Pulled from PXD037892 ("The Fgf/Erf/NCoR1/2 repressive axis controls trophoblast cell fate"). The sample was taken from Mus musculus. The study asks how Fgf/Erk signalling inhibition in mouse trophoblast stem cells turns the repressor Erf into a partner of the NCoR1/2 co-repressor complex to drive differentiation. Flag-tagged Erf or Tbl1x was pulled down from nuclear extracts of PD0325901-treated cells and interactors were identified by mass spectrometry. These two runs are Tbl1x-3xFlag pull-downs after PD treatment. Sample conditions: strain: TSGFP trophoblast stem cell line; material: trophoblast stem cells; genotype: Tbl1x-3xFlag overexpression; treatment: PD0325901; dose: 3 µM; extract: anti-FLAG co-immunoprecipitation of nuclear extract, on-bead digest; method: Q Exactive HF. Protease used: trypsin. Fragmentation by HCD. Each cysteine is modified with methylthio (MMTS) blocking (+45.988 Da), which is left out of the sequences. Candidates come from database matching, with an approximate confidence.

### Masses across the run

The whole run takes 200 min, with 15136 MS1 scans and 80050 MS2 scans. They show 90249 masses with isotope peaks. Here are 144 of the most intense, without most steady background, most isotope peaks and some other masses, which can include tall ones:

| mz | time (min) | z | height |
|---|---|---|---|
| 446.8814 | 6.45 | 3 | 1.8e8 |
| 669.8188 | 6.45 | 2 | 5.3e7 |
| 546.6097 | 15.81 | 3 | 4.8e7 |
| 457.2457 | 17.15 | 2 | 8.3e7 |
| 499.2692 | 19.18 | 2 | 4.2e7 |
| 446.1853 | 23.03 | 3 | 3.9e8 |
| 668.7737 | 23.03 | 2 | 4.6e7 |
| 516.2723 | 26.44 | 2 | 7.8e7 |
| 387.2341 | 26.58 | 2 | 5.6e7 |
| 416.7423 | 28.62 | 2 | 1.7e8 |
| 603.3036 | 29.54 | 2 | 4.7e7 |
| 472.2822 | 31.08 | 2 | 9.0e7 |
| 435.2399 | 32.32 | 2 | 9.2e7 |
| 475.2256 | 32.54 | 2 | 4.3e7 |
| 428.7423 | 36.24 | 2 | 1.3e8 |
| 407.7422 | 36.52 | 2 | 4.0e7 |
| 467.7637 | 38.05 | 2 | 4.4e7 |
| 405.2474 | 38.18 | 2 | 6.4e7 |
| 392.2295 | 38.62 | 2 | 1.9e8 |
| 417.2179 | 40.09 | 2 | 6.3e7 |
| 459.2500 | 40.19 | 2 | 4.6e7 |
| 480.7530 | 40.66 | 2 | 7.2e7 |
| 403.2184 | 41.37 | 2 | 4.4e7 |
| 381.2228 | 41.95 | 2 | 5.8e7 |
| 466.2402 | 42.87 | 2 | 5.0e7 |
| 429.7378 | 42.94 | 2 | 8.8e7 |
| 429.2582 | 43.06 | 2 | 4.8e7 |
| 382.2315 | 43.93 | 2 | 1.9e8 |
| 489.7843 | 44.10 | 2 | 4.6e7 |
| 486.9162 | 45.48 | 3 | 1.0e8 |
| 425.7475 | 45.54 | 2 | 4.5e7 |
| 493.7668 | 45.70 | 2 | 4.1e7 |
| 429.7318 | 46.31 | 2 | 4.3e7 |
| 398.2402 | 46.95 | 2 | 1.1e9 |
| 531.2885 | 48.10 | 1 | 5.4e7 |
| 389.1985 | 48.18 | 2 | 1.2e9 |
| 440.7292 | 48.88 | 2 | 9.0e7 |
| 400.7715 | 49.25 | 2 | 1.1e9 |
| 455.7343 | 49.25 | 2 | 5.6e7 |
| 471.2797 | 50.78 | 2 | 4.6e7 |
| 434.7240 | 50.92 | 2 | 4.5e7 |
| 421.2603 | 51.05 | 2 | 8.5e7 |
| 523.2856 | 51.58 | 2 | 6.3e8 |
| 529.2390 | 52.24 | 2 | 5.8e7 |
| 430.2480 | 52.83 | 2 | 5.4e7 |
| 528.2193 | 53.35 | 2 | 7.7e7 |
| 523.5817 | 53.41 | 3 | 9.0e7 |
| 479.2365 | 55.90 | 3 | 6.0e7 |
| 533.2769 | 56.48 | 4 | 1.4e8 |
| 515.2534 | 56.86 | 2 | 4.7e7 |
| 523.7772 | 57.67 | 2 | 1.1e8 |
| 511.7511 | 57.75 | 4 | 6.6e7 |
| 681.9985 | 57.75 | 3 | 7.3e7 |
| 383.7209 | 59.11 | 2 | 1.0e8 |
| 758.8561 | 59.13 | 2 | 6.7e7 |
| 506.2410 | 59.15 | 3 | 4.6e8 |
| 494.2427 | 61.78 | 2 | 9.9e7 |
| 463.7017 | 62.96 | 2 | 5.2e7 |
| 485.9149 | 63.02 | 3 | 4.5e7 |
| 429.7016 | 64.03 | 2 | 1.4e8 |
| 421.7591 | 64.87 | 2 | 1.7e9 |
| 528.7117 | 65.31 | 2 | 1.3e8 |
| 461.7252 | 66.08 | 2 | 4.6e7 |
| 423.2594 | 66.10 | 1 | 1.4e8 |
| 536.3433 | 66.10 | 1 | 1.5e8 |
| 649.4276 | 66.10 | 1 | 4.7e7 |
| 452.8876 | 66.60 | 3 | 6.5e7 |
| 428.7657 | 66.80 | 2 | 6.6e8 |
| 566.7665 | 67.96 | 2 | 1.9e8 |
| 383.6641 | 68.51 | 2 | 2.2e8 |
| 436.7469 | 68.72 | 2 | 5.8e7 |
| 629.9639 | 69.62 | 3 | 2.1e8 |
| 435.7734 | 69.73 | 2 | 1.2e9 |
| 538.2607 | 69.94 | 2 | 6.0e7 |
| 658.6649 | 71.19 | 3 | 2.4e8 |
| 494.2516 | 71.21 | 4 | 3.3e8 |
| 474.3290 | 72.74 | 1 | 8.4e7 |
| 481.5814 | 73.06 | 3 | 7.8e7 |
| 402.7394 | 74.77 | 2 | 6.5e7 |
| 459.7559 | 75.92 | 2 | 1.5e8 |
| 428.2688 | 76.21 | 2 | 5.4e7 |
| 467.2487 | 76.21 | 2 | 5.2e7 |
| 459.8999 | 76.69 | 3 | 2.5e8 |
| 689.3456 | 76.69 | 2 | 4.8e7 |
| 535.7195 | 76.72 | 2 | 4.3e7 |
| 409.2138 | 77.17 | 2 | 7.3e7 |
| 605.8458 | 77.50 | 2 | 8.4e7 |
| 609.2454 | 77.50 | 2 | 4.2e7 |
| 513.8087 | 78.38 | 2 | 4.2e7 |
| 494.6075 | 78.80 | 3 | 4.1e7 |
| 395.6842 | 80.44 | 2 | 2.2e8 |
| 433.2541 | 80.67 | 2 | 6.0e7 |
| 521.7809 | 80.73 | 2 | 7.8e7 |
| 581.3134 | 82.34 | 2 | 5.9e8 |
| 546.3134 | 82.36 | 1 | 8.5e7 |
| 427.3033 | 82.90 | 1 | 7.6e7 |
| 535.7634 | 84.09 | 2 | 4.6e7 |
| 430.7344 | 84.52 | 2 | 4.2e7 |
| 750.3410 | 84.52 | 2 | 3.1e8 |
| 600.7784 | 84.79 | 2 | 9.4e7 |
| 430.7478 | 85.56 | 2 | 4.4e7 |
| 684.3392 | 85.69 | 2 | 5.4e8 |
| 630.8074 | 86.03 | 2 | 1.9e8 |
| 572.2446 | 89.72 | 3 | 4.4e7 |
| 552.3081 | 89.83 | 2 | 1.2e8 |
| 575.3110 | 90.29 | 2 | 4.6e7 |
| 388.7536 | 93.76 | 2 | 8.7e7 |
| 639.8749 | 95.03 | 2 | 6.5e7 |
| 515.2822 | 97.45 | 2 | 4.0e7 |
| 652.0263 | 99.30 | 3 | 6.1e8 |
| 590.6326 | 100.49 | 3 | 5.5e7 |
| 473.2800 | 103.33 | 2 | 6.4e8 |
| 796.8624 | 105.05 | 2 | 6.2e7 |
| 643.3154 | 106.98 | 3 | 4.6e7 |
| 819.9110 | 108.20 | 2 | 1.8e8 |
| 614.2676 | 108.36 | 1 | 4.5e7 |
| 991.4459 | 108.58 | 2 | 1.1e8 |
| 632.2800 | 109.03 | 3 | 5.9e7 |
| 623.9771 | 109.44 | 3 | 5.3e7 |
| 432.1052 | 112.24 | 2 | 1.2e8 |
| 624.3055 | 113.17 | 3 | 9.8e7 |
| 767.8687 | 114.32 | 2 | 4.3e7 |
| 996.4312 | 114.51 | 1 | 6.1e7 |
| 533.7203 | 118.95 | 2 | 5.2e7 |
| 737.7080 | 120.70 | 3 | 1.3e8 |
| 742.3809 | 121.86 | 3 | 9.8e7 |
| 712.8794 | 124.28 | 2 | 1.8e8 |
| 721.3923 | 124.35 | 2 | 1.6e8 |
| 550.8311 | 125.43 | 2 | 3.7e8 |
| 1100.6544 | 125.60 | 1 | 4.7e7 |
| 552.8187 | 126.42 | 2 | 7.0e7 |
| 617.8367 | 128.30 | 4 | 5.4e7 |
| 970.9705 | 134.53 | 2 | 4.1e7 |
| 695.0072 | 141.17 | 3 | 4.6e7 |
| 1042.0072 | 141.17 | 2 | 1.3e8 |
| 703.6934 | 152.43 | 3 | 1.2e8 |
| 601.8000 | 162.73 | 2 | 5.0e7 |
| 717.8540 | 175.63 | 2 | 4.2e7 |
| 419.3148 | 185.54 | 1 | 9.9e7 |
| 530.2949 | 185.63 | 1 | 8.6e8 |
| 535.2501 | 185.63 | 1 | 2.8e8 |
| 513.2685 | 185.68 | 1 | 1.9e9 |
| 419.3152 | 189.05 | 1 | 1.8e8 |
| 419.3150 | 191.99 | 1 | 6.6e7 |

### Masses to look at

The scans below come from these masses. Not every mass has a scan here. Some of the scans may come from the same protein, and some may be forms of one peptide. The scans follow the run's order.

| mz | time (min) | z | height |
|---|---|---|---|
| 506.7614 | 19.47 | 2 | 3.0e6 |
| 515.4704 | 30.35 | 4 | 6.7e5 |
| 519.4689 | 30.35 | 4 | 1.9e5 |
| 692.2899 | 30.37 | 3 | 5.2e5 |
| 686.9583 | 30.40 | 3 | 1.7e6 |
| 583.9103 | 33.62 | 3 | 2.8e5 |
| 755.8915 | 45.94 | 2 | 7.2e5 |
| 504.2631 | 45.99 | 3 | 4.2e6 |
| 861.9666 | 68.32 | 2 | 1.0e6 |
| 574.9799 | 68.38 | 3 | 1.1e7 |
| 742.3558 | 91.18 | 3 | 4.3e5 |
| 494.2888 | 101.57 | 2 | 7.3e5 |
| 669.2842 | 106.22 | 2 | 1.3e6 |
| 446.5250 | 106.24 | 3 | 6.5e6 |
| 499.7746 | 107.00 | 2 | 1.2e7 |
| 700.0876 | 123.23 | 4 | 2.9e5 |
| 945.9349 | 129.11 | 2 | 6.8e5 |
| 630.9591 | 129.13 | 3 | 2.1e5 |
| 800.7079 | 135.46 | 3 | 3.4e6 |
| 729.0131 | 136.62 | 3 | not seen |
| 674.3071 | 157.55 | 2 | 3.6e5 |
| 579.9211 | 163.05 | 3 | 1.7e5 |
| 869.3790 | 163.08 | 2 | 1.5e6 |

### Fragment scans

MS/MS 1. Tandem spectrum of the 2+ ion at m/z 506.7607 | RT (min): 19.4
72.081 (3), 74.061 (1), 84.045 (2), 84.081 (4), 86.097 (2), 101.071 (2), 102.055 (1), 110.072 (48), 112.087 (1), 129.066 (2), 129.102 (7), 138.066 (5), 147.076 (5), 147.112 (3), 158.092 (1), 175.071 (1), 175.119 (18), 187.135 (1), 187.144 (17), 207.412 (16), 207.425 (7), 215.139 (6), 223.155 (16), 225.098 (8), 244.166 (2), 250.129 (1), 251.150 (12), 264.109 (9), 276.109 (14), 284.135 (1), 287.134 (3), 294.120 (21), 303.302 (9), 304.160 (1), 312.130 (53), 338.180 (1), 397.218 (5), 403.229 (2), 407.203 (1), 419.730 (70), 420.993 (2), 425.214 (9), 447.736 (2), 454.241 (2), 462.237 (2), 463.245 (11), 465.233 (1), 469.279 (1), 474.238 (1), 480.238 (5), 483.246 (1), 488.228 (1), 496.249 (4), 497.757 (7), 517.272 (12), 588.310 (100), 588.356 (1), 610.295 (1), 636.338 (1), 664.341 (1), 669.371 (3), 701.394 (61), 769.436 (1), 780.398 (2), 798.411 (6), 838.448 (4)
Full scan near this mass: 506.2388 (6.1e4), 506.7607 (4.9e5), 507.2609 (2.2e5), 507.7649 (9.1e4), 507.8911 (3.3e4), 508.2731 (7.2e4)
Peak labels:
y5 588.310
y7²⁺ 419.730
y6 701.394
b3 312.130
imm(H) 110.072
b3-H2O 294.120
y1 175.119
internal HI-CO 223.155
y4 517.272
internal HI 251.150
y8²⁺ 463.245
b4 425.214
internal SH 225.098
p-H2O²⁺ 497.757
a4 397.218
a2 147.076
b5 496.249
y7 838.448
imm(V) 72.081
y2-NH3 287.134
y3 403.229
imm(L/I) 86.097
imm(E-H2O) 84.045
y8-H2O²⁺ 454.241
b2 175.071
y1-NH3 158.092
y2 304.160
b6 610.295
imm(R-NH3) 112.087
imm(E) 102.055
internal SHI 338.180
b4-H2O 407.203
a3 284.135
Best match: SSHIANVER
Match confidence: firm, 99%

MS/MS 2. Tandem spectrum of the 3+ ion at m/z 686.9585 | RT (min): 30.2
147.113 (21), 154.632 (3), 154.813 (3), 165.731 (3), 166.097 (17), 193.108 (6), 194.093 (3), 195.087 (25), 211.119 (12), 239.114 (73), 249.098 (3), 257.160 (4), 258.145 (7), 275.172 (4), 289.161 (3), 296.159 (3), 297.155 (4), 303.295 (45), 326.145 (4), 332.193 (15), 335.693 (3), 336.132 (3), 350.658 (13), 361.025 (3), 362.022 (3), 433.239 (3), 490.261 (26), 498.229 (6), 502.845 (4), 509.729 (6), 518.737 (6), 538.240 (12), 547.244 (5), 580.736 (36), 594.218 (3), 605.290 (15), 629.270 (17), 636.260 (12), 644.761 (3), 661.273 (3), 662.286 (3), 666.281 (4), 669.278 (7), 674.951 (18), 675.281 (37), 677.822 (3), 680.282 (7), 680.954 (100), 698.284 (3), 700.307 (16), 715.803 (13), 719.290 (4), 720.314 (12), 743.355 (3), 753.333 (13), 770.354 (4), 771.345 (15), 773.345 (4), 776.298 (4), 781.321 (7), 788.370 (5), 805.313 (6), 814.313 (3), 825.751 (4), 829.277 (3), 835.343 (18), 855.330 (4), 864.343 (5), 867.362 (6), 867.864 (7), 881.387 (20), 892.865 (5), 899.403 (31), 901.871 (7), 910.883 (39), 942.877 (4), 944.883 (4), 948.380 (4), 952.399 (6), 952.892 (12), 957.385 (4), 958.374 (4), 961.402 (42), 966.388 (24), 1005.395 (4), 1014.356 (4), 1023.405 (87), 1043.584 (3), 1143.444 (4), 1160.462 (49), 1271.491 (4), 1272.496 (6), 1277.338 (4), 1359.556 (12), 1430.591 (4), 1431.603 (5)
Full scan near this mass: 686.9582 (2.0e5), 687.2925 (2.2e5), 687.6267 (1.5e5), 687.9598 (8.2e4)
Peak labels:
p-H2O³⁺ 680.954
y10 1023.405
b2 239.114
y11 1160.462
y19²⁺ 961.402
y18²⁺ 910.883
y11²⁺ 580.736
b9 899.403
y5 490.261
internal HG 195.087
y9 966.388
y1 147.113
b9-H2O 881.387
y8 835.343
b6 629.270
b7 700.307
y3 332.193
y6 605.290
b8 771.345
b8-H2O 753.333
b7²⁺ 350.658
y14²⁺ 715.803
y19-NH3²⁺ 952.892
y13 1359.556
a2 211.119
b11-H2O²⁺ 538.240
y7 720.314
y18-H2O²⁺ 901.871
y2-NH3 258.145
y15²⁺ 781.321
y17²⁺ iso1 867.864
y13²⁺ 680.282
b10-H2O²⁺ 509.729
b5 498.229
b10²⁺ 518.737
y19-H2O²⁺ 952.399
y17²⁺ 867.362
y12-NH3 iso1 1272.496
y14 iso1 1431.603
b11²⁺ 547.244
b17²⁺ 864.343
y14 1430.591
y11-NH3 1143.444
y12-NH3 1271.491
y2 275.172
b15-H2O²⁺ 776.298
y9-H2O 948.380
y2-H2O 257.160
b17-H2O²⁺ 855.330
y10-H2O 1005.395
b3 326.145
b13-H2O²⁺ 661.273
y12²⁺ 644.761
y4 433.239
a8 743.355
Best match: HTSTAMAAQHGMDDDGTGQK
Match confidence: firm, 99%

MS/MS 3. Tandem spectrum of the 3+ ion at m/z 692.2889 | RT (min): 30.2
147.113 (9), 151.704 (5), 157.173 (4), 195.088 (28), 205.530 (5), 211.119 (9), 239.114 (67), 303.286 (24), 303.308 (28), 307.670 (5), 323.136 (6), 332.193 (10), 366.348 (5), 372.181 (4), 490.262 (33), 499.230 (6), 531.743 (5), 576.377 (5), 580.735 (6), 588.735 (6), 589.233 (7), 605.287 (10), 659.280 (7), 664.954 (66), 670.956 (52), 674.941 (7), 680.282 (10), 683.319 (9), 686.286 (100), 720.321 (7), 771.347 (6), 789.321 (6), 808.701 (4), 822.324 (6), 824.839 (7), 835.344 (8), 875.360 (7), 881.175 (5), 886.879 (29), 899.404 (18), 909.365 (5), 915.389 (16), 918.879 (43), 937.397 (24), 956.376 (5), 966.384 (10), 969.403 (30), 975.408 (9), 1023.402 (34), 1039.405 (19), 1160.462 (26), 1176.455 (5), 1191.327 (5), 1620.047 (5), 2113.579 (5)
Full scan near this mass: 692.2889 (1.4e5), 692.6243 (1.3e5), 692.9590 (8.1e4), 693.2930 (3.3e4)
Against scan 2, the neutral mass is about 15.99 Da heavier. Shared peaks include scan 2's y6, y7, y8, y9, y10, y11, y11²⁺ and y13²⁺. Moved by the same mass, divided by the ion's charge: that scan's b9 to 915.389, y15²⁺ to 789.321, y17²⁺ to 875.360, y18²⁺ to 918.879, y19²⁺ to 969.403.
Peak labels:
p-H2O³⁺ 686.286
b2 239.114
p-CH4SO³⁺ 670.956
y18²⁺ 918.879
y10 1023.402
y5 490.262
y19²⁺ 969.403
y18-CH4SO²⁺ 886.879
internal HG 195.088
y11 1160.462
y19-CH4SO²⁺ 937.397
b9 915.389
y13²⁺ 680.282
y9 966.384
y3 332.193
y6 605.287
y1 147.113
a2 211.119
y8 835.344
y16²⁺ 824.839
y17²⁺ 875.360
y7 720.321
y11²⁺ 580.735
b6²⁺ 323.136
y15²⁺ 789.321
Best match: HTSTAM[Oxidation]AAQHGMDDDGTGQK
Match confidence: firm, 98%

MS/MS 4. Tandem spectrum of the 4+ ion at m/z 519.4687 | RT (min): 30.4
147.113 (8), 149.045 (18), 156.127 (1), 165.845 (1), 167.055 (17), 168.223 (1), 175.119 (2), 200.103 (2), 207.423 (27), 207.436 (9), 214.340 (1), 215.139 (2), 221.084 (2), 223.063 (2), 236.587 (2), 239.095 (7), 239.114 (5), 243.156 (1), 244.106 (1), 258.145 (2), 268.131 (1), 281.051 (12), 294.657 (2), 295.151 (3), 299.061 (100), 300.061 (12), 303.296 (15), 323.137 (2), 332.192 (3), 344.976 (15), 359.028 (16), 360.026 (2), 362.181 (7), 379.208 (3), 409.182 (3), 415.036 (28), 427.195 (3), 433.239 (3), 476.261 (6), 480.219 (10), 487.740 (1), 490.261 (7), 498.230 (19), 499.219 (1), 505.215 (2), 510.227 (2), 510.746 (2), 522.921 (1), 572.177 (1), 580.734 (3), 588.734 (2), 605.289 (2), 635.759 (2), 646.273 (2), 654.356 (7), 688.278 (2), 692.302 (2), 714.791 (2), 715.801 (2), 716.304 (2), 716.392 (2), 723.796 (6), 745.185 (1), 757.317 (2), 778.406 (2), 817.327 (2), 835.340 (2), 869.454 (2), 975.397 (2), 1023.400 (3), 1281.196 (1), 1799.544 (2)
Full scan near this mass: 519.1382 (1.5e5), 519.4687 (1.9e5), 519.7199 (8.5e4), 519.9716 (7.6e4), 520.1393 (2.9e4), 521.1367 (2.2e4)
Same neutral mass as scan 3, in a different charge state and at about the same time. The peaks in common include scan 3's b6²⁺, y1, y3, y5, y6, y8, y10 and y11²⁺.
Peak labels:
b5 498.230
b5-H2O 480.219
y1 147.113
y5 490.261
b2 239.114
b4-H2O 409.182
y3 332.192
y11²⁺ 580.734
y10 1023.400
y4 433.239
b4 427.195
y6 605.289
b7 716.304
b6²⁺ 323.137
y14²⁺ 715.801
y12-H2O²⁺ 635.759
y8-H2O 817.327
y8 835.340
y2-NH3 258.145
Best match: HTSTAM[Oxidation]AAQHGMDDDGTGQK
Match confidence: firm, 98%

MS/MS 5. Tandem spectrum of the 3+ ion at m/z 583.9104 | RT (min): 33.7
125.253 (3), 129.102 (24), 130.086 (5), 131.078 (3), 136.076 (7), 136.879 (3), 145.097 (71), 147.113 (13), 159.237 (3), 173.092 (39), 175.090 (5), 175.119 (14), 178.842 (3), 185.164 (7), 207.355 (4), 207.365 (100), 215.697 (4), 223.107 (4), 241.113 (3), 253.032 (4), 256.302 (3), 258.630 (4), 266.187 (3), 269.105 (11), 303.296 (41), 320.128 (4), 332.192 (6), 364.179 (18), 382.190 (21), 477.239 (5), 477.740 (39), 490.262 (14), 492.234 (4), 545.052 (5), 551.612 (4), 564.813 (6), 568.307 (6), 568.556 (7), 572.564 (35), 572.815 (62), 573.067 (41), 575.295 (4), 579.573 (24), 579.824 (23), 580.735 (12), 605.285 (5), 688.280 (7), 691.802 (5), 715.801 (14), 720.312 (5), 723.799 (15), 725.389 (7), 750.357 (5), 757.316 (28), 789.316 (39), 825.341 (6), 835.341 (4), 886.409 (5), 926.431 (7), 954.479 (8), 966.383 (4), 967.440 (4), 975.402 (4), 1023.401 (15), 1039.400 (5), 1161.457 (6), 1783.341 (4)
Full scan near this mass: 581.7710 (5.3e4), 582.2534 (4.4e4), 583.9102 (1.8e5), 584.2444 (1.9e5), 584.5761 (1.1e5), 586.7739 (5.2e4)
Compared with scan 3, this peptide measures about 325.14 Da lighter. Recurring here: that scan's y5, y6, y7, y8, y9, y10, y11²⁺ and y15²⁺.
Peak labels:
a2 145.097
b2 173.092
y15²⁺ 789.316
y15-CH4SO²⁺ 757.316
y1-H2O 129.102
y10 1023.401
y14²⁺ 715.801
y5 490.262
y1 147.113
y11²⁺ 580.735
y3 332.192
y7 720.312
y1-NH3 130.086
y6 605.285
y8 835.341
b3 320.128
y9 966.383
Best match: TAM[Oxidation]AAQHGMDDDGTGQK
Match confidence: firm, 98%

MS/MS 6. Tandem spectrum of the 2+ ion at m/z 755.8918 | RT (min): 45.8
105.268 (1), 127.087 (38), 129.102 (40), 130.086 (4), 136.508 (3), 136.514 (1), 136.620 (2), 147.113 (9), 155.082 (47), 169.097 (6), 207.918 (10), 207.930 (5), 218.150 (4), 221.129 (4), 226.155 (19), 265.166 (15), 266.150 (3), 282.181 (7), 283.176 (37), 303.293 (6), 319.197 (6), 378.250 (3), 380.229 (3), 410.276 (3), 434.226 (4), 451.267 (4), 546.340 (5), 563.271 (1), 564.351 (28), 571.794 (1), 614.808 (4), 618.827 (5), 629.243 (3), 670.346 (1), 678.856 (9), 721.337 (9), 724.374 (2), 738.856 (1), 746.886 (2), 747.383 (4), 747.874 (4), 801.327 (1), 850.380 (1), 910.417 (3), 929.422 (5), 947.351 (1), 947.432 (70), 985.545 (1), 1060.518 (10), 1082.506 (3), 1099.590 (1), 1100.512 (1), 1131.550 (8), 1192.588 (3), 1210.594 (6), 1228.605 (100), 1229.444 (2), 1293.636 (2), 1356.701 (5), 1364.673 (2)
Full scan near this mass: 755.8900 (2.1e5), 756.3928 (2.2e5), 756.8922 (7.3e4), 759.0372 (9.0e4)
Peak labels:
y12 1228.605
y9 947.432
b2 155.082
y1-H2O 129.102
a2 127.087
b3 283.176
b6 564.351
internal PK 226.155
b3-H2O 265.166
y10 1060.518
y13²⁺ 678.856
y7 721.337
y1 147.113
y11 1131.550
internal PAL 282.181
internal PA 169.097
y12-H2O 1210.594
y3 319.197
y13 1356.701
y9-H2O 929.422
b6-H2O 546.340
y2 218.150
p-NH3²⁺ 747.383
y12²⁺ 614.808
b5 451.267
y4 434.226
y1-NH3 130.086
b12 1192.588
b3-NH3 266.150
internal PEGTED 629.243
internal KPAL 410.276
b4 380.229
p-H2O²⁺ 746.886
b14 1364.673
b13 1293.636
y5 563.271
y13-NH3²⁺ 670.346
y8 850.380
Best match: GPKPALPEGTEDTAK
Match confidence: firm, 99%

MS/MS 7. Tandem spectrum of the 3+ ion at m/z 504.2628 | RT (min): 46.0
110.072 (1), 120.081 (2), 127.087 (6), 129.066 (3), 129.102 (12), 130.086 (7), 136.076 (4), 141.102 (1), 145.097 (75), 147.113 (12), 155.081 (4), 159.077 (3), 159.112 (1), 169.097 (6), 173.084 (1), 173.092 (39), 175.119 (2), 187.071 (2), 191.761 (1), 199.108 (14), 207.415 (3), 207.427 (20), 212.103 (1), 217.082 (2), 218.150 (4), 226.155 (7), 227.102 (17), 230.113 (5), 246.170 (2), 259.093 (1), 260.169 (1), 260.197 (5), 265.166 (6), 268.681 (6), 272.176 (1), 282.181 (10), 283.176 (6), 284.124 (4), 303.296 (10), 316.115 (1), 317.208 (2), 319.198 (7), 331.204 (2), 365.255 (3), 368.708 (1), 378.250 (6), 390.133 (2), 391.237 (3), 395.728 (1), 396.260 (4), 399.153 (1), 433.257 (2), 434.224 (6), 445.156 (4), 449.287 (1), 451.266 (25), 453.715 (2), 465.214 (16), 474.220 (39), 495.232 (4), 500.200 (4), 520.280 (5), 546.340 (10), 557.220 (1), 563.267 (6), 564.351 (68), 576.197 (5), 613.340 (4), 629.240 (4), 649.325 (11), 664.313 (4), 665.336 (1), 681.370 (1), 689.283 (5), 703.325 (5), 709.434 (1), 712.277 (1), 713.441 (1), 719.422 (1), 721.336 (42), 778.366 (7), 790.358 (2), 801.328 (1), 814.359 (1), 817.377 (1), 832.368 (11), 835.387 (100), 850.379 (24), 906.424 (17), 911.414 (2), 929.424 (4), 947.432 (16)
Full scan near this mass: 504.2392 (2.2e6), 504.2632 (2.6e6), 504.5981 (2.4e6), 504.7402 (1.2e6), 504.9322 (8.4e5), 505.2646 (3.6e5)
The same neutral mass as scan 6, at another charge and at about the same time. The peaks in common include scan 6's y1, y2, y3, y4, y5, y7, y8 and y9.
Peak labels:
internal TA-CO 145.097
b6 564.351
y7 721.336
internal TA 173.092
y9²⁺ 474.220
b5 451.266
y8 850.379
internal PE 227.102
y9 947.432
y9-H2O²⁺ 465.214
internal PE-CO 199.108
y1 147.113
y1-H2O 129.102
y8-H2O 832.368
b6-H2O 546.340
internal PAL 282.181
y3 319.198
y1-NH3 130.086
internal PK 226.155
a2 127.087
b3 283.176
y5 563.267
b3-H2O 265.166
y4 434.224
internal PA 169.097
y7-H2O 703.325
internal PEGTED 629.240
y2 218.150
y6 664.313
internal PEG 284.124
b2 155.081
y9-H2O 929.424
internal GT 159.077
b7²⁺ 331.204
internal EG 187.071
b5-H2O 433.257
internal DT 217.082
internal PA-CO 141.102
b8²⁺ 395.728
Best match: GPKPALPEGTEDTAK
Match confidence: firm, 99%

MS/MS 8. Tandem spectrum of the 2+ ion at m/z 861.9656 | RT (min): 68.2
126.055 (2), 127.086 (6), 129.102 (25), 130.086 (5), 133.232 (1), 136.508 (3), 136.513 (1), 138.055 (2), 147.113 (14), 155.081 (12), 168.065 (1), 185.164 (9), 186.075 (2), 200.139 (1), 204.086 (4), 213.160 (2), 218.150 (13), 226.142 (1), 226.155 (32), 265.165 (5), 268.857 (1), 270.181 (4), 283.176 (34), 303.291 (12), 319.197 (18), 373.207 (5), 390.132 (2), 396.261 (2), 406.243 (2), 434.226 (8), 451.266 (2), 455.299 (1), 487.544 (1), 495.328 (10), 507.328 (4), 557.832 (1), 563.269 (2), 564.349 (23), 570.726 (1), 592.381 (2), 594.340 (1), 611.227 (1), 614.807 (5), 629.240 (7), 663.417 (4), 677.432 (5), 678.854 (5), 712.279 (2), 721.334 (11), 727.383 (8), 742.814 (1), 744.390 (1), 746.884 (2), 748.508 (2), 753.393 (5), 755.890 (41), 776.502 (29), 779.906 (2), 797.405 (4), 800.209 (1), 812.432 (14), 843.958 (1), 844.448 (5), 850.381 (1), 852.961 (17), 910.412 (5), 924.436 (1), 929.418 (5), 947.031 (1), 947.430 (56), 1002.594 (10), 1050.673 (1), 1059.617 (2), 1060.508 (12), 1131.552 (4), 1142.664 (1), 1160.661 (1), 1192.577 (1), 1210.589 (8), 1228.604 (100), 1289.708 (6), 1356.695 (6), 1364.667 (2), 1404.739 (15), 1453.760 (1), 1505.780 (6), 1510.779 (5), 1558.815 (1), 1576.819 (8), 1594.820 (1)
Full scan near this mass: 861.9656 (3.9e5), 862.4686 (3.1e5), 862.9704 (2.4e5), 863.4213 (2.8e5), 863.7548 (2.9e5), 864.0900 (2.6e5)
Compared with scan 6, the neutral mass is about 212.15 Da heavier. Recurring here: that scan's y8, y9, y10, y11, y12, y12²⁺, y13 and y13²⁺. Moved by the same mass: that scan's b3 to 495.328 (b5 here), b4 to 592.381 (b6 here), b5 to 663.417 (b7 here), b6 to 776.502 (b8 here), b12 to 1404.739 (b14 here).
Peak labels:
y12 1228.604
y9 947.430
y15²⁺ 755.890
internal GPK 283.176
internal PK 226.155
b8 776.502
y1-H2O 129.102
y3 319.197
p-H2O²⁺ 852.961
b14 1404.739
y16²⁺ 812.432
y1 147.113
y2 218.150
internal GP 155.081
y10 1060.508
y7 721.334
b10 1002.594
b5 495.328
a2 185.164
y4 434.226
y12-H2O 1210.589
b16 1576.819
y14²⁺ 727.383
internal PEGTED 629.240
b13 1289.708
internal GP-CO 127.086
b15 1505.780
y13 1356.695
y12²⁺ 614.807
y15 1510.779
b15²⁺ 753.393
y1-NH3 130.086
y13²⁺ 678.854
y9-H2O 929.418
y11 1131.552
internal PKPAL 507.328
b3 270.181
b7 663.417
b2 213.160
internal LGPK 396.261
a8 748.508
y15-H2O²⁺ 746.884
b6 592.381
b16-H2O²⁺ 779.906
y5 563.269
b11 1059.617
b12 1160.661
b15-H2O²⁺ 744.390
b16-H2O 1558.815
b12-H2O 1142.664
y14 1453.760
y2-H2O 200.139
y8 850.381
Best match: VLGPKPALPEGTEDTAK
Match confidence: firm, 99%

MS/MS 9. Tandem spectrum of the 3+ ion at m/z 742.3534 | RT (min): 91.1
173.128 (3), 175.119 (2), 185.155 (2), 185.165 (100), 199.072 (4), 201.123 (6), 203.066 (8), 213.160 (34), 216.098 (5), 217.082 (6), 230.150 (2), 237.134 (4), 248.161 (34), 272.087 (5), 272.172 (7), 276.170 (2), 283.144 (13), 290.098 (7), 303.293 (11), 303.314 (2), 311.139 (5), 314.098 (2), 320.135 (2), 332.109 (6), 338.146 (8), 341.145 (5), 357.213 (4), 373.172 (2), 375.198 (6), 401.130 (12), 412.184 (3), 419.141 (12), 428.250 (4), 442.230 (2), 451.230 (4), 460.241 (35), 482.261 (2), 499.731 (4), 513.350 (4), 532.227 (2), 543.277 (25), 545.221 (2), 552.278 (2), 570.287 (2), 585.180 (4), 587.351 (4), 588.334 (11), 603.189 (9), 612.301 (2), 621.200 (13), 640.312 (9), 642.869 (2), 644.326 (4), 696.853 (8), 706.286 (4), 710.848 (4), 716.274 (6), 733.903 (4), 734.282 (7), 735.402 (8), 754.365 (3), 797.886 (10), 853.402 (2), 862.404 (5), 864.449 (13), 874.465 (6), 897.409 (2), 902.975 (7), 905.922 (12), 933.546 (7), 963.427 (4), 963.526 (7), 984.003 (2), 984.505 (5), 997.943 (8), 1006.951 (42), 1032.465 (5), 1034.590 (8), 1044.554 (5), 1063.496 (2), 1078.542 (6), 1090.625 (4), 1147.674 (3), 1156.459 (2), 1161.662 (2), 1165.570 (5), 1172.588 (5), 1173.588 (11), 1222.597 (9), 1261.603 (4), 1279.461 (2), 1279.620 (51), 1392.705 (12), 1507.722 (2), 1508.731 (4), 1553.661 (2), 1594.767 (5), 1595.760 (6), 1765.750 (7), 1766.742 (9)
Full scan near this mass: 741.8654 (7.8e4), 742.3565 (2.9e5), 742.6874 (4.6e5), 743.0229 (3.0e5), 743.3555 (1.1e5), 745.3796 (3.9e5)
Peak labels:
a2 185.165
y12 1279.620
y19²⁺ 1006.951
y4 460.241
y2 248.161
b2 213.160
y7 864.449
y17²⁺ 905.922
internal SDSE 419.141
y13 1392.705
y5 588.334
y15²⁺ 797.886
y11 1222.597
y12²⁺ 640.312
y6 735.402
internal SD 203.066
y13²⁺ 696.853
y19-H2O²⁺ 997.943
y8 963.526
internal SDS 290.098
internal IS 201.123
internal DSE 332.109
internal SE 217.082
y15 iso1 1595.760
y9 1078.542
y16²⁺ 862.404
internal SDS-H2O 272.087
y15 1594.767
y10 1165.570
y18²⁺ 963.427
y12-H2O 1261.603
internal SE-H2O 199.072
y14²⁺ 754.365
internal IS-CO 173.128
y14 1507.722
y4-H2O 442.230
internal FK 276.170
y8²⁺ 482.261
y17-NH3²⁺ 897.409
y16-H2O²⁺ 853.402
internal DSE-H2O 314.098
y2-H2O 230.150
y20²⁺ 1063.496
internal SDIG 373.172
Best match: VISDSESDIGGSDVEFKPDTK
Match confidence: firm, 99%

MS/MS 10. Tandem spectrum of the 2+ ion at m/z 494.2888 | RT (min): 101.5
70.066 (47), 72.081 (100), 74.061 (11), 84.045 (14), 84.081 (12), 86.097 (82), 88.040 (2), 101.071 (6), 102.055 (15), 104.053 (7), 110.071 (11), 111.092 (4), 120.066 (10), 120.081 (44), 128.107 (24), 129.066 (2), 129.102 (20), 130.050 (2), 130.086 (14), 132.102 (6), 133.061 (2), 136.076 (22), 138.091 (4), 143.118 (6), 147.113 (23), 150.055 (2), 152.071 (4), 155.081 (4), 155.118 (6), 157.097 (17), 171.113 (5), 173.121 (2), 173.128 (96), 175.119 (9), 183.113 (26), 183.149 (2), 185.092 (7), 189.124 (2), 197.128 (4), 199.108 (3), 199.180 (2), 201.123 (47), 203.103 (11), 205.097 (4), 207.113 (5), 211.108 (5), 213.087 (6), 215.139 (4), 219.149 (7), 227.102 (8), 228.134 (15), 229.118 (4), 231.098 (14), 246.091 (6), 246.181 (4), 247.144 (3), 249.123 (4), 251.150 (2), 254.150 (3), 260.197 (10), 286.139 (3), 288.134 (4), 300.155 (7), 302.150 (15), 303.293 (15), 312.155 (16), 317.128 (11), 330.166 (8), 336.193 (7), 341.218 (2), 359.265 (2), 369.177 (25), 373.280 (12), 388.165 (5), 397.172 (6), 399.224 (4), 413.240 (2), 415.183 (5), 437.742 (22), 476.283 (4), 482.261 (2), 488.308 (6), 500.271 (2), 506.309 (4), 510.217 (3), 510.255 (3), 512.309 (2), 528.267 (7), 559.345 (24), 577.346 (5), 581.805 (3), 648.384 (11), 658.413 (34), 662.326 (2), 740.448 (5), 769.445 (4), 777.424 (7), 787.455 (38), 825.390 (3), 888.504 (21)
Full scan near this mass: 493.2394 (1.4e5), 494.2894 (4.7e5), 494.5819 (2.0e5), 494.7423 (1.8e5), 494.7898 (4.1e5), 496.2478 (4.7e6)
Peak labels:
imm(V) 72.081
a2 173.128
imm(L/I) 86.097
b2 201.123
y7 787.455
y6 658.413
b2-H2O 183.113
y5 559.345
y1 147.113
y8 888.504
y1-H2O 129.102
b3-H2O 312.155
imm(E) 102.055
y1-NH3 130.086
internal TE 231.098
imm(E-H2O) 84.045
y3 373.280
imm(K-NH3) 84.081
imm(T) 74.061
internal TE-CO 203.103
y2 260.197
b3 330.166
internal EVA 300.155
internal VA-CO 143.118
y4 488.308
internal TE-H2O 213.087
internal EV-H2O 211.108
internal VA 171.113
internal EVAD 415.183
y7-H2O 769.445
internal EV 229.118
internal VADL 399.224
internal VAD 286.139
imm(D) 88.040
b5-H2O 482.261
b5 500.271
internal ADLL 413.240
Best match: VTEVADLLK
Match confidence: firm, 99%

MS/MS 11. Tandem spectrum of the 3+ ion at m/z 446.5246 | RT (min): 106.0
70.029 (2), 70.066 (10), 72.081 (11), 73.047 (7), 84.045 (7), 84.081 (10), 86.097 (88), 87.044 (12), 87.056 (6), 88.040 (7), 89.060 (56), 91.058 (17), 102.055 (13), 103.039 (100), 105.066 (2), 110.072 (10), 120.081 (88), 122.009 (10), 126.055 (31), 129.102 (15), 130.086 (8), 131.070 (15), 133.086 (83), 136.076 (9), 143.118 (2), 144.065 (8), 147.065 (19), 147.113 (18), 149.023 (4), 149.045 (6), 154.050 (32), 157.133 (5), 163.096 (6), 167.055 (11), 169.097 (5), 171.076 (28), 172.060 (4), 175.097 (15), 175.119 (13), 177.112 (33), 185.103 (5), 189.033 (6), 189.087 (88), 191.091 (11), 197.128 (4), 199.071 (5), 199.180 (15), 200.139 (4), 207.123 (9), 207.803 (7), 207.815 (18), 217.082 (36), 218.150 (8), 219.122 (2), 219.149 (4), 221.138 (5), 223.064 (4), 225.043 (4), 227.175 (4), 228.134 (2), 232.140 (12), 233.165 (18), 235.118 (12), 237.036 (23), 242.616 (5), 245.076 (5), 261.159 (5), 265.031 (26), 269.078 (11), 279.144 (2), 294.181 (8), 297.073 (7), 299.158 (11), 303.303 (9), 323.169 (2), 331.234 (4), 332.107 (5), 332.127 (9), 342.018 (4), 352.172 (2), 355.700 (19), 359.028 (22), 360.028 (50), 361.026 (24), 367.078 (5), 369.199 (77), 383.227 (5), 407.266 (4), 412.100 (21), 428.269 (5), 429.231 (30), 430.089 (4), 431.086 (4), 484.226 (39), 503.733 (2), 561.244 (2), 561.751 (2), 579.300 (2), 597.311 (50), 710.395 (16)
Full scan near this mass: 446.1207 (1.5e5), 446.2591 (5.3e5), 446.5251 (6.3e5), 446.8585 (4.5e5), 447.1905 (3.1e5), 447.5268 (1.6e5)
Peak labels:
imm(F) 120.081
a2 189.087
imm(L/I) 86.097
y3 369.199
y5 597.311
y4 484.226
b2 217.082
y7²⁺ 429.231
internal DCF 412.100
y6²⁺ 355.700
y6 710.395
y1 175.119
imm(E) 102.055
y2 232.140
y5²⁺ 299.158
imm(H) 110.072
imm(E-H2O) 84.045
imm(D) 88.040
b2-H2O 199.071
b3 332.107
y4²⁺ 242.616
y3²⁺ 185.103
y9²⁺ iso1 561.751
y8²⁺ 503.733
y5-H2O 579.300
y3-NH3 352.172
y9²⁺ 561.244
Best match: SEDCFILDHGR
Match confidence: firm, 99%

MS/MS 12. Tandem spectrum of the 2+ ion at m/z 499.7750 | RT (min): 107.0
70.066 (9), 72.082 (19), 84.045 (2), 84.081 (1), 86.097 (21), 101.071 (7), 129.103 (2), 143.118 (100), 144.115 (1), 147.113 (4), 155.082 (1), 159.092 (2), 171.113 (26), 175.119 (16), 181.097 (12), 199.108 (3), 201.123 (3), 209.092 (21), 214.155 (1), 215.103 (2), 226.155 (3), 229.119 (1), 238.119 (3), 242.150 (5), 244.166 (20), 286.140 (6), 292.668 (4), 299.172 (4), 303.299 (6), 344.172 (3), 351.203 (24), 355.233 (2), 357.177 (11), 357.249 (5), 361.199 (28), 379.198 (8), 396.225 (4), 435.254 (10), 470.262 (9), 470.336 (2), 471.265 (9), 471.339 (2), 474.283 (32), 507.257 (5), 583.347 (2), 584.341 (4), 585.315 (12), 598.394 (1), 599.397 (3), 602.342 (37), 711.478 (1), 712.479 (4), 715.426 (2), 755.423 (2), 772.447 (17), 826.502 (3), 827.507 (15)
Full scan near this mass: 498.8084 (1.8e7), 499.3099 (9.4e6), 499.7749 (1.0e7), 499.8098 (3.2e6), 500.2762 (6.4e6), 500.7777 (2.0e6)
Peak labels:
y4 602.342
y3 474.283
y2 361.199
imm(L/I) 86.097
b2-H2O 209.092
y6 772.447
y1 175.119
y4-NH3 585.315
y7²⁺ 435.254
imm(P) 70.066
b4-H2O 379.198
imm(Q) 101.071
b5-H2O 507.257
internal LQ 242.150
internal GLQ 299.172
internal PGLQ 396.225
y2-NH3 344.172
a2 199.108
internal LQI 355.233
imm(E-H2O) 84.045
y6-NH3 755.423
y5 715.426
imm(W) 159.092
internal PG 155.082
internal LQ-CO 214.155
Best match: EPGLQIWR
Match confidence: firm, 99%
Likely interfering peptide: AVDLQILPK [z=2] - y1 147.113, b2 171.113, y2 244.166, b3 286.140, y3 357.249, y4 470.336, y5 598.394, y6 711.478, y7 826.502

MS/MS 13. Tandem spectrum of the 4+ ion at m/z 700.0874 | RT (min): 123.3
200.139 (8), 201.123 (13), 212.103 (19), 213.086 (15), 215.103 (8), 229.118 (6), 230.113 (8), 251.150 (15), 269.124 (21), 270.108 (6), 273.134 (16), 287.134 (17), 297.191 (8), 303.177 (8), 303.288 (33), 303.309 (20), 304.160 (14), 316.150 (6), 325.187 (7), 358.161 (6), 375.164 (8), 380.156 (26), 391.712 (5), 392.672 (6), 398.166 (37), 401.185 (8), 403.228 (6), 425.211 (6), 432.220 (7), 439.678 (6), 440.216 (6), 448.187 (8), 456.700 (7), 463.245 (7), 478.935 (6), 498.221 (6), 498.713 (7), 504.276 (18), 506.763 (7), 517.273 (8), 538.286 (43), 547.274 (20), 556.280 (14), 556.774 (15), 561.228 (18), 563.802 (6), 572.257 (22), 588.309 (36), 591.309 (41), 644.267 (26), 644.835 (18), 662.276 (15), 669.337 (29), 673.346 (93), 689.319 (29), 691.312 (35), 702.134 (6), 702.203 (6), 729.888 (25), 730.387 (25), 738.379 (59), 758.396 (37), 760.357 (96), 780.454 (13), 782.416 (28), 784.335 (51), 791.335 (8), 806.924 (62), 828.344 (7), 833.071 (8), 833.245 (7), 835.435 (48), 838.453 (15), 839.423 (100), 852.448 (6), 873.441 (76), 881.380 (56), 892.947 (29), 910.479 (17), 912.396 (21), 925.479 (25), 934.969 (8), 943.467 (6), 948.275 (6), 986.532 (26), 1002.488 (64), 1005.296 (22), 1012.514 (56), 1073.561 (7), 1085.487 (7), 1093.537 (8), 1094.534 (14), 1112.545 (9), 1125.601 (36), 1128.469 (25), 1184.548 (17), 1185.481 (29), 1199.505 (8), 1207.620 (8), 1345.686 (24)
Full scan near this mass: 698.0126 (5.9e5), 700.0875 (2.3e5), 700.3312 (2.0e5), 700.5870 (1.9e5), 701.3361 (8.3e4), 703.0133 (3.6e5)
Compared with scan 1, the neutral mass is about 1784.81 Da heavier. The peaks in common include scan 1's y2, y3, y4, y5, y7 and y8²⁺.
Peak labels:
y12²⁺ 673.346
y15²⁺ 806.924
y9 1012.514
b6 784.335
y16²⁺ 835.435
y15³⁺ 538.286
y14²⁺ 758.396
y5 588.309
y10 1125.601
b10 1185.481
y17²⁺ 892.947
b9 1128.469
y13²⁺ iso1 730.387
y13²⁺ 729.888
y8 925.479
y12 1345.686
b4 572.257
b7 912.396
internal GPG 212.103
y11²⁺ 644.835
y2-NH3 287.134
a2 273.134
y7 838.453
y2 304.160
b7-NH3²⁺ 448.187
y23³⁺ 833.071
y4 517.273
y18-NH3²⁺ 934.969
y9²⁺ 506.763
internal GPGL 325.187
y8²⁺ 463.245
b8-NH3²⁺ 498.713
b7²⁺ 456.700
b6²⁺ 392.672
y18²⁺ 943.467
b8-H2O²⁺ 498.221
internal DGP 270.108
b3²⁺ 229.118
y3 403.228
internal LSSH 425.211
Best match: NWRDPDQTDGPGLGYLSSHIANVER
Match confidence: firm, 99%

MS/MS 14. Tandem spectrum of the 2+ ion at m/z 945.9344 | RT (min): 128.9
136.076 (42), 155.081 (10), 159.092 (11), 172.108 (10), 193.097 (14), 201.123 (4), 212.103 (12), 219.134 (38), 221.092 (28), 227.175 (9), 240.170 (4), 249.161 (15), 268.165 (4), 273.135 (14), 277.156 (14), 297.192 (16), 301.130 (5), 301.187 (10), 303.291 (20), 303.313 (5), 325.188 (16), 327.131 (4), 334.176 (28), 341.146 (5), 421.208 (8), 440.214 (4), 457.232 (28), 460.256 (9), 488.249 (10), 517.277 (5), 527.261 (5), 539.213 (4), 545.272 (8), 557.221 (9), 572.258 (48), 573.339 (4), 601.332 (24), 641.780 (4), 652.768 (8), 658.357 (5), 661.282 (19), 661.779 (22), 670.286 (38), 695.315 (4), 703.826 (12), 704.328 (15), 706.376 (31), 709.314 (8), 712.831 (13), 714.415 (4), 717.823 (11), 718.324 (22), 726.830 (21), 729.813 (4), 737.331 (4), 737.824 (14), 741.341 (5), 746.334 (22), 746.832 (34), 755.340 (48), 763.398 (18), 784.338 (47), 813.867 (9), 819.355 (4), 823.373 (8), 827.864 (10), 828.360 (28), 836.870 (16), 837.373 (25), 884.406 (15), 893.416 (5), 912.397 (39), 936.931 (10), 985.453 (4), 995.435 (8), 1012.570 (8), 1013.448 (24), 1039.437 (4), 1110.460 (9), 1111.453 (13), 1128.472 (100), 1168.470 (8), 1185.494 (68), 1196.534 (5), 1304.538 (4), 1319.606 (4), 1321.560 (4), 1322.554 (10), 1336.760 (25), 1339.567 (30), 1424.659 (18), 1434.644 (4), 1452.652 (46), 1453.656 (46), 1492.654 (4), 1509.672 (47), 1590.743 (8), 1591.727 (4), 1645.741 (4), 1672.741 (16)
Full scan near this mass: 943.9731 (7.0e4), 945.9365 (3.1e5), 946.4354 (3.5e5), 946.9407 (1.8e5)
Compared with scan 13, the neutral mass is about 906.47 Da lighter. Recurring here: that scan's b4, b6, b7, b9 and b10. Shifted by that mass: that scan's y10 to 219.134 (y2 here).
Peak labels:
b9 1128.472
b10 1185.494
b14²⁺ 755.340
b4 572.258
b6 784.338
b14 1509.672
b13 iso1 1453.656
b13 1452.652
imm(Y) 136.076
b7 912.397
b12²⁺ 670.286
y2 219.134
b14-NH3²⁺ 746.832
y7 706.376
b12 1339.567
internal LGY 334.176
internal GY 221.092
b15-NH3²⁺ 828.360
b3 457.232
b15²⁺ iso1 837.373
internal PGLGYL 601.332
b8 1013.448
b14-H2O²⁺ 746.334
b12-NH3²⁺ 661.779
b13²⁺ 726.830
b12-H2O²⁺ 661.282
a13 1424.659
y8 763.398
b15 1672.741
b15²⁺ 836.870
internal GPGL 325.188
b16-H2O²⁺ 884.406
internal YL-CO 249.161
internal YL 277.156
a2 273.135
internal GY-CO 193.097
b9-NH3 1111.453
internal GPG 212.103
b13-H2O²⁺ 717.823
imm(W) 159.092
internal GP 155.081
b15-H2O²⁺ 827.864
internal PGLGY 488.249
p-H2O²⁺ 936.931
b9-H2O 1110.460
internal PDQTD 557.221
b8-H2O 995.435
b10-NH3 1168.470
y15 1590.743
y4-H2O 421.208
b16²⁺ 893.416
internal PDQ 341.146
b2 301.130
internal DGPG 327.131
a8 985.453
b14-NH3 1492.654
b11²⁺ 641.780
y13 1319.606
y2-H2O 201.123
y14 1434.644
b12-H2O 1321.560
internal PGL 268.165
Best match: NWRDPDQTDGPGLGYLS
Match confidence: firm, 99%

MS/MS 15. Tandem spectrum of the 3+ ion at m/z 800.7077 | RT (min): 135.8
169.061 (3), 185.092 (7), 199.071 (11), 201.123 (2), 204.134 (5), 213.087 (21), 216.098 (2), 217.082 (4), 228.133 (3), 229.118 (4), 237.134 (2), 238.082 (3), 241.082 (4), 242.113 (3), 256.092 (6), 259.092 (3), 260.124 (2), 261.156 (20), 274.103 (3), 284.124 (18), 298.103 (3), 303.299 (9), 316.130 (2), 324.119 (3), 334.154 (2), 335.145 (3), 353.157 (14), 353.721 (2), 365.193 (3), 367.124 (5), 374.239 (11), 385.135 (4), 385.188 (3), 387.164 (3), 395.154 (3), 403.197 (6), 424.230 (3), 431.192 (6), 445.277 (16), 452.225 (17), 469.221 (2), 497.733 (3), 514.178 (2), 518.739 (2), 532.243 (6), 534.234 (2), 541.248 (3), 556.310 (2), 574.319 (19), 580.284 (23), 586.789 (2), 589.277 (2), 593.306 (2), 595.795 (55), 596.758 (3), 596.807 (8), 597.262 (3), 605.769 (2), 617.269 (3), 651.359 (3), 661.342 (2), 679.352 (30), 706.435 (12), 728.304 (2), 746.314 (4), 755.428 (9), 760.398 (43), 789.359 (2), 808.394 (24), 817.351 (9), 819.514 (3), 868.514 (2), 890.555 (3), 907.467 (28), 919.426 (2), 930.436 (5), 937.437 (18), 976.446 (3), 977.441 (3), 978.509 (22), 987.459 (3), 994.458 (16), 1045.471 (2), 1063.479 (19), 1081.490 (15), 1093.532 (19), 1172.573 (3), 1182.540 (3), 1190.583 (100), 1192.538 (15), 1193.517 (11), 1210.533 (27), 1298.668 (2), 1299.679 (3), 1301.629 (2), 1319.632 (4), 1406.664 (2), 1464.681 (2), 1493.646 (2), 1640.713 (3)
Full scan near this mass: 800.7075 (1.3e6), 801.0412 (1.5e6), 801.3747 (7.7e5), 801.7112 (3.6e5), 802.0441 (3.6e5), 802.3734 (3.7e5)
Peak labels:
y11 1190.583
y11²⁺ 595.795
y7 760.398
b6 679.352
y8 907.467
b11 1210.533
b7 808.394
b5 580.284
y9 978.509
internal PD 213.087
y3 261.156
b10-H2O 1063.479
y10 1093.532
y6 574.319
internal PDA 284.124
b8 937.437
b4 452.225
y5 445.277
b9 994.458
b10 1081.490
b3 353.157
b2-NH3 199.071
b11-NH3 1193.517
y4 374.239
internal PD-CO 185.092
internal EGS-H2O 256.092
internal PDAF 431.192
b10-H2O²⁺ 532.243
y2 204.134
internal SE 217.082
internal VE 229.118
internal PDAFWE 746.314
y12 1319.632
internal EE-H2O 241.082
internal WEA 387.164
b9²⁺ 497.733
b9-NH3 977.441
b3-H2O 335.145
b10²⁺ 541.248
internal PDAFW 617.269
b11-NH3²⁺ 597.262
internal EE 259.092
a6 651.359
a11 1182.540
y11-H2O 1172.573
internal VQ 228.133
internal EGS 274.103
b9-H2O 976.446
a4 424.230
b15 1640.713
internal QHV 365.193
internal AFWE 534.234
y11-H2O²⁺ 586.789
internal VE-CO 201.123
b8²⁺ 469.221
y6-H2O 556.310
internal HV 237.134
b6-H2O 661.342
internal WE 316.130
y13 1406.664
b11²⁺ 605.769
b14 1493.646
b8-H2O 919.426
b2 216.098
internal FW 334.154
Best match: SQHVQVEEGSEPDAFWEALGGK
Match confidence: firm, 99%

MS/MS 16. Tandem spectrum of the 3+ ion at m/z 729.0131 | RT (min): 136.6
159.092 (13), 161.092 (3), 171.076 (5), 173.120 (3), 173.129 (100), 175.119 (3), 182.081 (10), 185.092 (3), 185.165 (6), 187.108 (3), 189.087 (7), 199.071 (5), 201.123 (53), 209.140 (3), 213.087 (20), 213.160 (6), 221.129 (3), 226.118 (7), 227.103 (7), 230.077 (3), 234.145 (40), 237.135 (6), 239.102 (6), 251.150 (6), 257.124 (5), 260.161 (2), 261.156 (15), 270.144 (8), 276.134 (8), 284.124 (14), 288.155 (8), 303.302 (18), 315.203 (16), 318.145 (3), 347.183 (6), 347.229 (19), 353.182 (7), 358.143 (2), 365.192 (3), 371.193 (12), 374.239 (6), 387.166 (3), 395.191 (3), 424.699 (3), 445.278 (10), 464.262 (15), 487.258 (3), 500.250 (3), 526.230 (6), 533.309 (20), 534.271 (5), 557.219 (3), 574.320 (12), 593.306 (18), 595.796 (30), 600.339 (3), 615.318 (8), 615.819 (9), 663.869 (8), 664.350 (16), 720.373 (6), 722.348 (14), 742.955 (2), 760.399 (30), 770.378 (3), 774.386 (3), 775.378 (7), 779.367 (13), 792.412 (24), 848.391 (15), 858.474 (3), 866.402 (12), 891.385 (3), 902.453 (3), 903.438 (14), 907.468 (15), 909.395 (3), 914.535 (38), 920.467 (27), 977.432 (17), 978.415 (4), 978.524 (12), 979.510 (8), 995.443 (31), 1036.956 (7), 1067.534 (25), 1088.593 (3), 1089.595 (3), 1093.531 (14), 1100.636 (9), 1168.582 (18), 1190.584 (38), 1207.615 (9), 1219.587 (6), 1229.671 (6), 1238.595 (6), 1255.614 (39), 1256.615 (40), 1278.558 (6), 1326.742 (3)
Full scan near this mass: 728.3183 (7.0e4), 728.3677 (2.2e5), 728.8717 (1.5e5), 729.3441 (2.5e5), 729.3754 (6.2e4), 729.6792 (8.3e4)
Against scan 15, this peptide measures about 215.08 Da lighter. Recurring here: that scan's y4, y5, y6, y7, y8, y10, y11 and y11²⁺. Moved by the same mass: scan 15's b4 to 237.135 (b2 here), b5 to 365.192 (b3 here), b6 to 464.262 (b4 here), b7 to 593.306 (b5 here), b8 to 722.348 (b6 here).
Peak labels:
y11 1190.584
b9 995.443
y11²⁺ 595.796
y7 760.399
b5 593.306
b9-H2O 977.432
y8 907.468
b8-H2O 848.391
b4 464.262
y3 261.156
internal PDA 284.124
y10 1093.531
b6 722.348
b7 779.367
imm(W) 159.092
y6 574.320
b8 866.402
internal EALG 371.193
y5 445.278
b2 237.135
y4 374.239
b12 1278.558
b3-H2O 347.183
b9-NH3 978.415
b3 365.192
internal WEAL 500.250
a2 209.140
y2-NH3 187.108
b8-H2O²⁺ 424.699
internal WEA 387.166
Best match: HVQVEEGSEPDAFWEALGGK
Match confidence: firm, 99%

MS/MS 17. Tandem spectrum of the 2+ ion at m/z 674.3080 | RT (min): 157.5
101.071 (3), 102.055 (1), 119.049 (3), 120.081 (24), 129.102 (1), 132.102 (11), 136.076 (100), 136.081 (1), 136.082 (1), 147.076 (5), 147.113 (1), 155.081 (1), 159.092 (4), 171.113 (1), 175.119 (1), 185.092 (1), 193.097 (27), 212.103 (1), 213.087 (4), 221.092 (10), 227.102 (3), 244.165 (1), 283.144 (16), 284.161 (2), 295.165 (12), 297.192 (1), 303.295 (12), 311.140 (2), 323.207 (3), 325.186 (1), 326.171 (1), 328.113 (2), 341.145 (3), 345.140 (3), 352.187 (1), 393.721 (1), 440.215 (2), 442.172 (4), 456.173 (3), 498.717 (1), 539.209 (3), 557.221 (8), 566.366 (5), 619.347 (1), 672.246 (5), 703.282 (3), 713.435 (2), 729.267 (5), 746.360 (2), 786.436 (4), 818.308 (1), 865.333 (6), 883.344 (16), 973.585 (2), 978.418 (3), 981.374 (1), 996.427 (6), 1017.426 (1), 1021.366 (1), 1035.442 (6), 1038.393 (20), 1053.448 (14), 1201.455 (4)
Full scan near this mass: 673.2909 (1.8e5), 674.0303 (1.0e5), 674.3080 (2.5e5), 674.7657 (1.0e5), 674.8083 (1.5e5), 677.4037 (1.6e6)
Peak labels:
imm(Y) 136.076
internal GY-CO 193.097
b9 883.344
b11 1053.448
y2 295.165
y1 132.102
internal GY 221.092
b5 557.221
b11-H2O 1035.442
b9-H2O 865.333
b10 996.427
b7 729.267
b6 672.246
b2 213.087
internal PDQ 341.145
b4 456.173
imm(Q) 101.071
b5-H2O 539.209
internal DQT 345.140
b10-H2O 978.418
b3 328.113
y6 619.347
internal GL 171.113
y3 352.187
a2 185.092
internal GPG 212.103
internal GP 155.081
internal GPGL 325.186
Best match: DPDQTDGPGLGYL
Match confidence: firm, 99%

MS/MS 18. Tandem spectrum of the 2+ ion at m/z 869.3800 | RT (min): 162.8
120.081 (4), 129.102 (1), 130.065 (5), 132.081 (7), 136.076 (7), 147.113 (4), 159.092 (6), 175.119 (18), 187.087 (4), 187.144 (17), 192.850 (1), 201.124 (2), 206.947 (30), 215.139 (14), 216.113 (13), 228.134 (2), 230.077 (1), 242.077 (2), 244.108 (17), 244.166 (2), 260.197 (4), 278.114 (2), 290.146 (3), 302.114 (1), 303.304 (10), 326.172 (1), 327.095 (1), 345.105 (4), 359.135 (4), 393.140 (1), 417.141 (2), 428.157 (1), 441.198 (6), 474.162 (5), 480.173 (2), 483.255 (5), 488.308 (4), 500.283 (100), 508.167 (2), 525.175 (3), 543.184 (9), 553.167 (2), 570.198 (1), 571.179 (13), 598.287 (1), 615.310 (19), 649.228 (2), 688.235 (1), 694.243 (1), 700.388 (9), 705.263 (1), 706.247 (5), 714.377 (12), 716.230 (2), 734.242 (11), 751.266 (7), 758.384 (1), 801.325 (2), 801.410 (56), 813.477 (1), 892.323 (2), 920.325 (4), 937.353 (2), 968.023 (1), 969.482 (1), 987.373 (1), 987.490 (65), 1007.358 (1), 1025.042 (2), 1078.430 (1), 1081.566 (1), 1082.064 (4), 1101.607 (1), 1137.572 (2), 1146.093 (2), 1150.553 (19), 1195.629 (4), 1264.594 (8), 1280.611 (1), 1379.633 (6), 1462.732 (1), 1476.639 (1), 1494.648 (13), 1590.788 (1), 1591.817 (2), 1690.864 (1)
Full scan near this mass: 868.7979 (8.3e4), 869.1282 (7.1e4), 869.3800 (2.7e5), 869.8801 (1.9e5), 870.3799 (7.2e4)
Peak labels:
y4 500.283
y8 987.490
y7 801.410
y9 1150.553
y5 615.310
y1 175.119
b2 244.108
b5-NH3 571.179
y12 1494.648
a2 216.113
y6 714.377
b6-NH3 734.242
y10 1264.594
b6 751.266
imm(Y) 136.076
imm(W) 159.092
internal DPLD 441.198
y11 1379.633
y4-NH3 483.255
b4 474.162
b7-NH3 920.325
b3 359.135
internal DDN 345.105
y2 290.146
internal WDD 417.141
internal NY 278.114
b7 937.353
internal DDNY 508.167
y5-NH3 598.287
internal DNY 393.140
y8-H2O 969.482
internal WD 302.114
internal DN 230.077
internal DPL 326.172
y12-H2O 1476.639
b5-H2O 570.198
b8-NH3 1007.358
Best match: GWDDNYWSVDPLDR
Match confidence: firm, 99%

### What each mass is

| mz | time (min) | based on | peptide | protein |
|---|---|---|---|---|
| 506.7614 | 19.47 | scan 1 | SSHIANVER | Gsn |
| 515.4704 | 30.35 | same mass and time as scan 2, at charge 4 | HTSTAMAAQHGMDDDGTGQK | Gsn |
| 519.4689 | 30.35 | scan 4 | HTSTAM[Oxidation]AAQHGMDDDGTGQK | Gsn |
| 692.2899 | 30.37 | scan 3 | HTSTAM[Oxidation]AAQHGMDDDGTGQK | Gsn |
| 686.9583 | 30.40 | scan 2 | HTSTAMAAQHGMDDDGTGQK | Gsn |
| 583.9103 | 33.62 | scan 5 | TAM[Oxidation]AAQHGMDDDGTGQK | Gsn |
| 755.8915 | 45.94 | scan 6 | GPKPALPEGTEDTAK | Gsn |
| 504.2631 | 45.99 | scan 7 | GPKPALPEGTEDTAK | Gsn |
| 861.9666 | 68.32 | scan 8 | VLGPKPALPEGTEDTAK | Gsn |
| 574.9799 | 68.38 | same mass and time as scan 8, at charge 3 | VLGPKPALPEGTEDTAK | Gsn |
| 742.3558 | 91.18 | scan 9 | VISDSESDIGGSDVEFKPDTK | Msh6 |
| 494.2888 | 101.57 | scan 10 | VTEVADLLK | Msh6 |
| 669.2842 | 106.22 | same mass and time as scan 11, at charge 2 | SEDCFILDHGR | Gsn |
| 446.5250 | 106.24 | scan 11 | SEDCFILDHGR | Gsn |
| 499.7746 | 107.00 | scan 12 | EPGLQIWR | Gsn |
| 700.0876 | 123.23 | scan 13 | NWRDPDQTDGPGLGYLSSHIANVER | Gsn |
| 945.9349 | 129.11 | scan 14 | NWRDPDQTDGPGLGYLS | Gsn |
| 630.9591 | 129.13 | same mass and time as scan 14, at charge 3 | NWRDPDQTDGPGLGYLS | Gsn |
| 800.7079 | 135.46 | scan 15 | SQHVQVEEGSEPDAFWEALGGK | Gsn |
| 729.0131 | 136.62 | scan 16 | HVQVEEGSEPDAFWEALGGK | Gsn |
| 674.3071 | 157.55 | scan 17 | DPDQTDGPGLGYL | Gsn |
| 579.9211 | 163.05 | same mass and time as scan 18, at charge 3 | GWDDNYWSVDPLDR | Gsn |
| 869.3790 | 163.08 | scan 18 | GWDDNYWSVDPLDR | Gsn |

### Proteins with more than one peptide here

- Scans 1, 2, 3, 4, 5, 6, 7, 8, 11, 12, 13, 14, 15, 16, 17 and 18: 13 peptides of Gelsolin (Gsn, P13020). These scans cover residues 63-70, 271-287, 326-336, 393-417, 426-445, 625-646 and 760-773 of its 780 residues.
- Scans 9 and 10: 2 peptides of DNA mismatch repair protein Msh6 (Msh6, P54276). These scans cover residues 250-270 and 802-810 of its 1358 residues.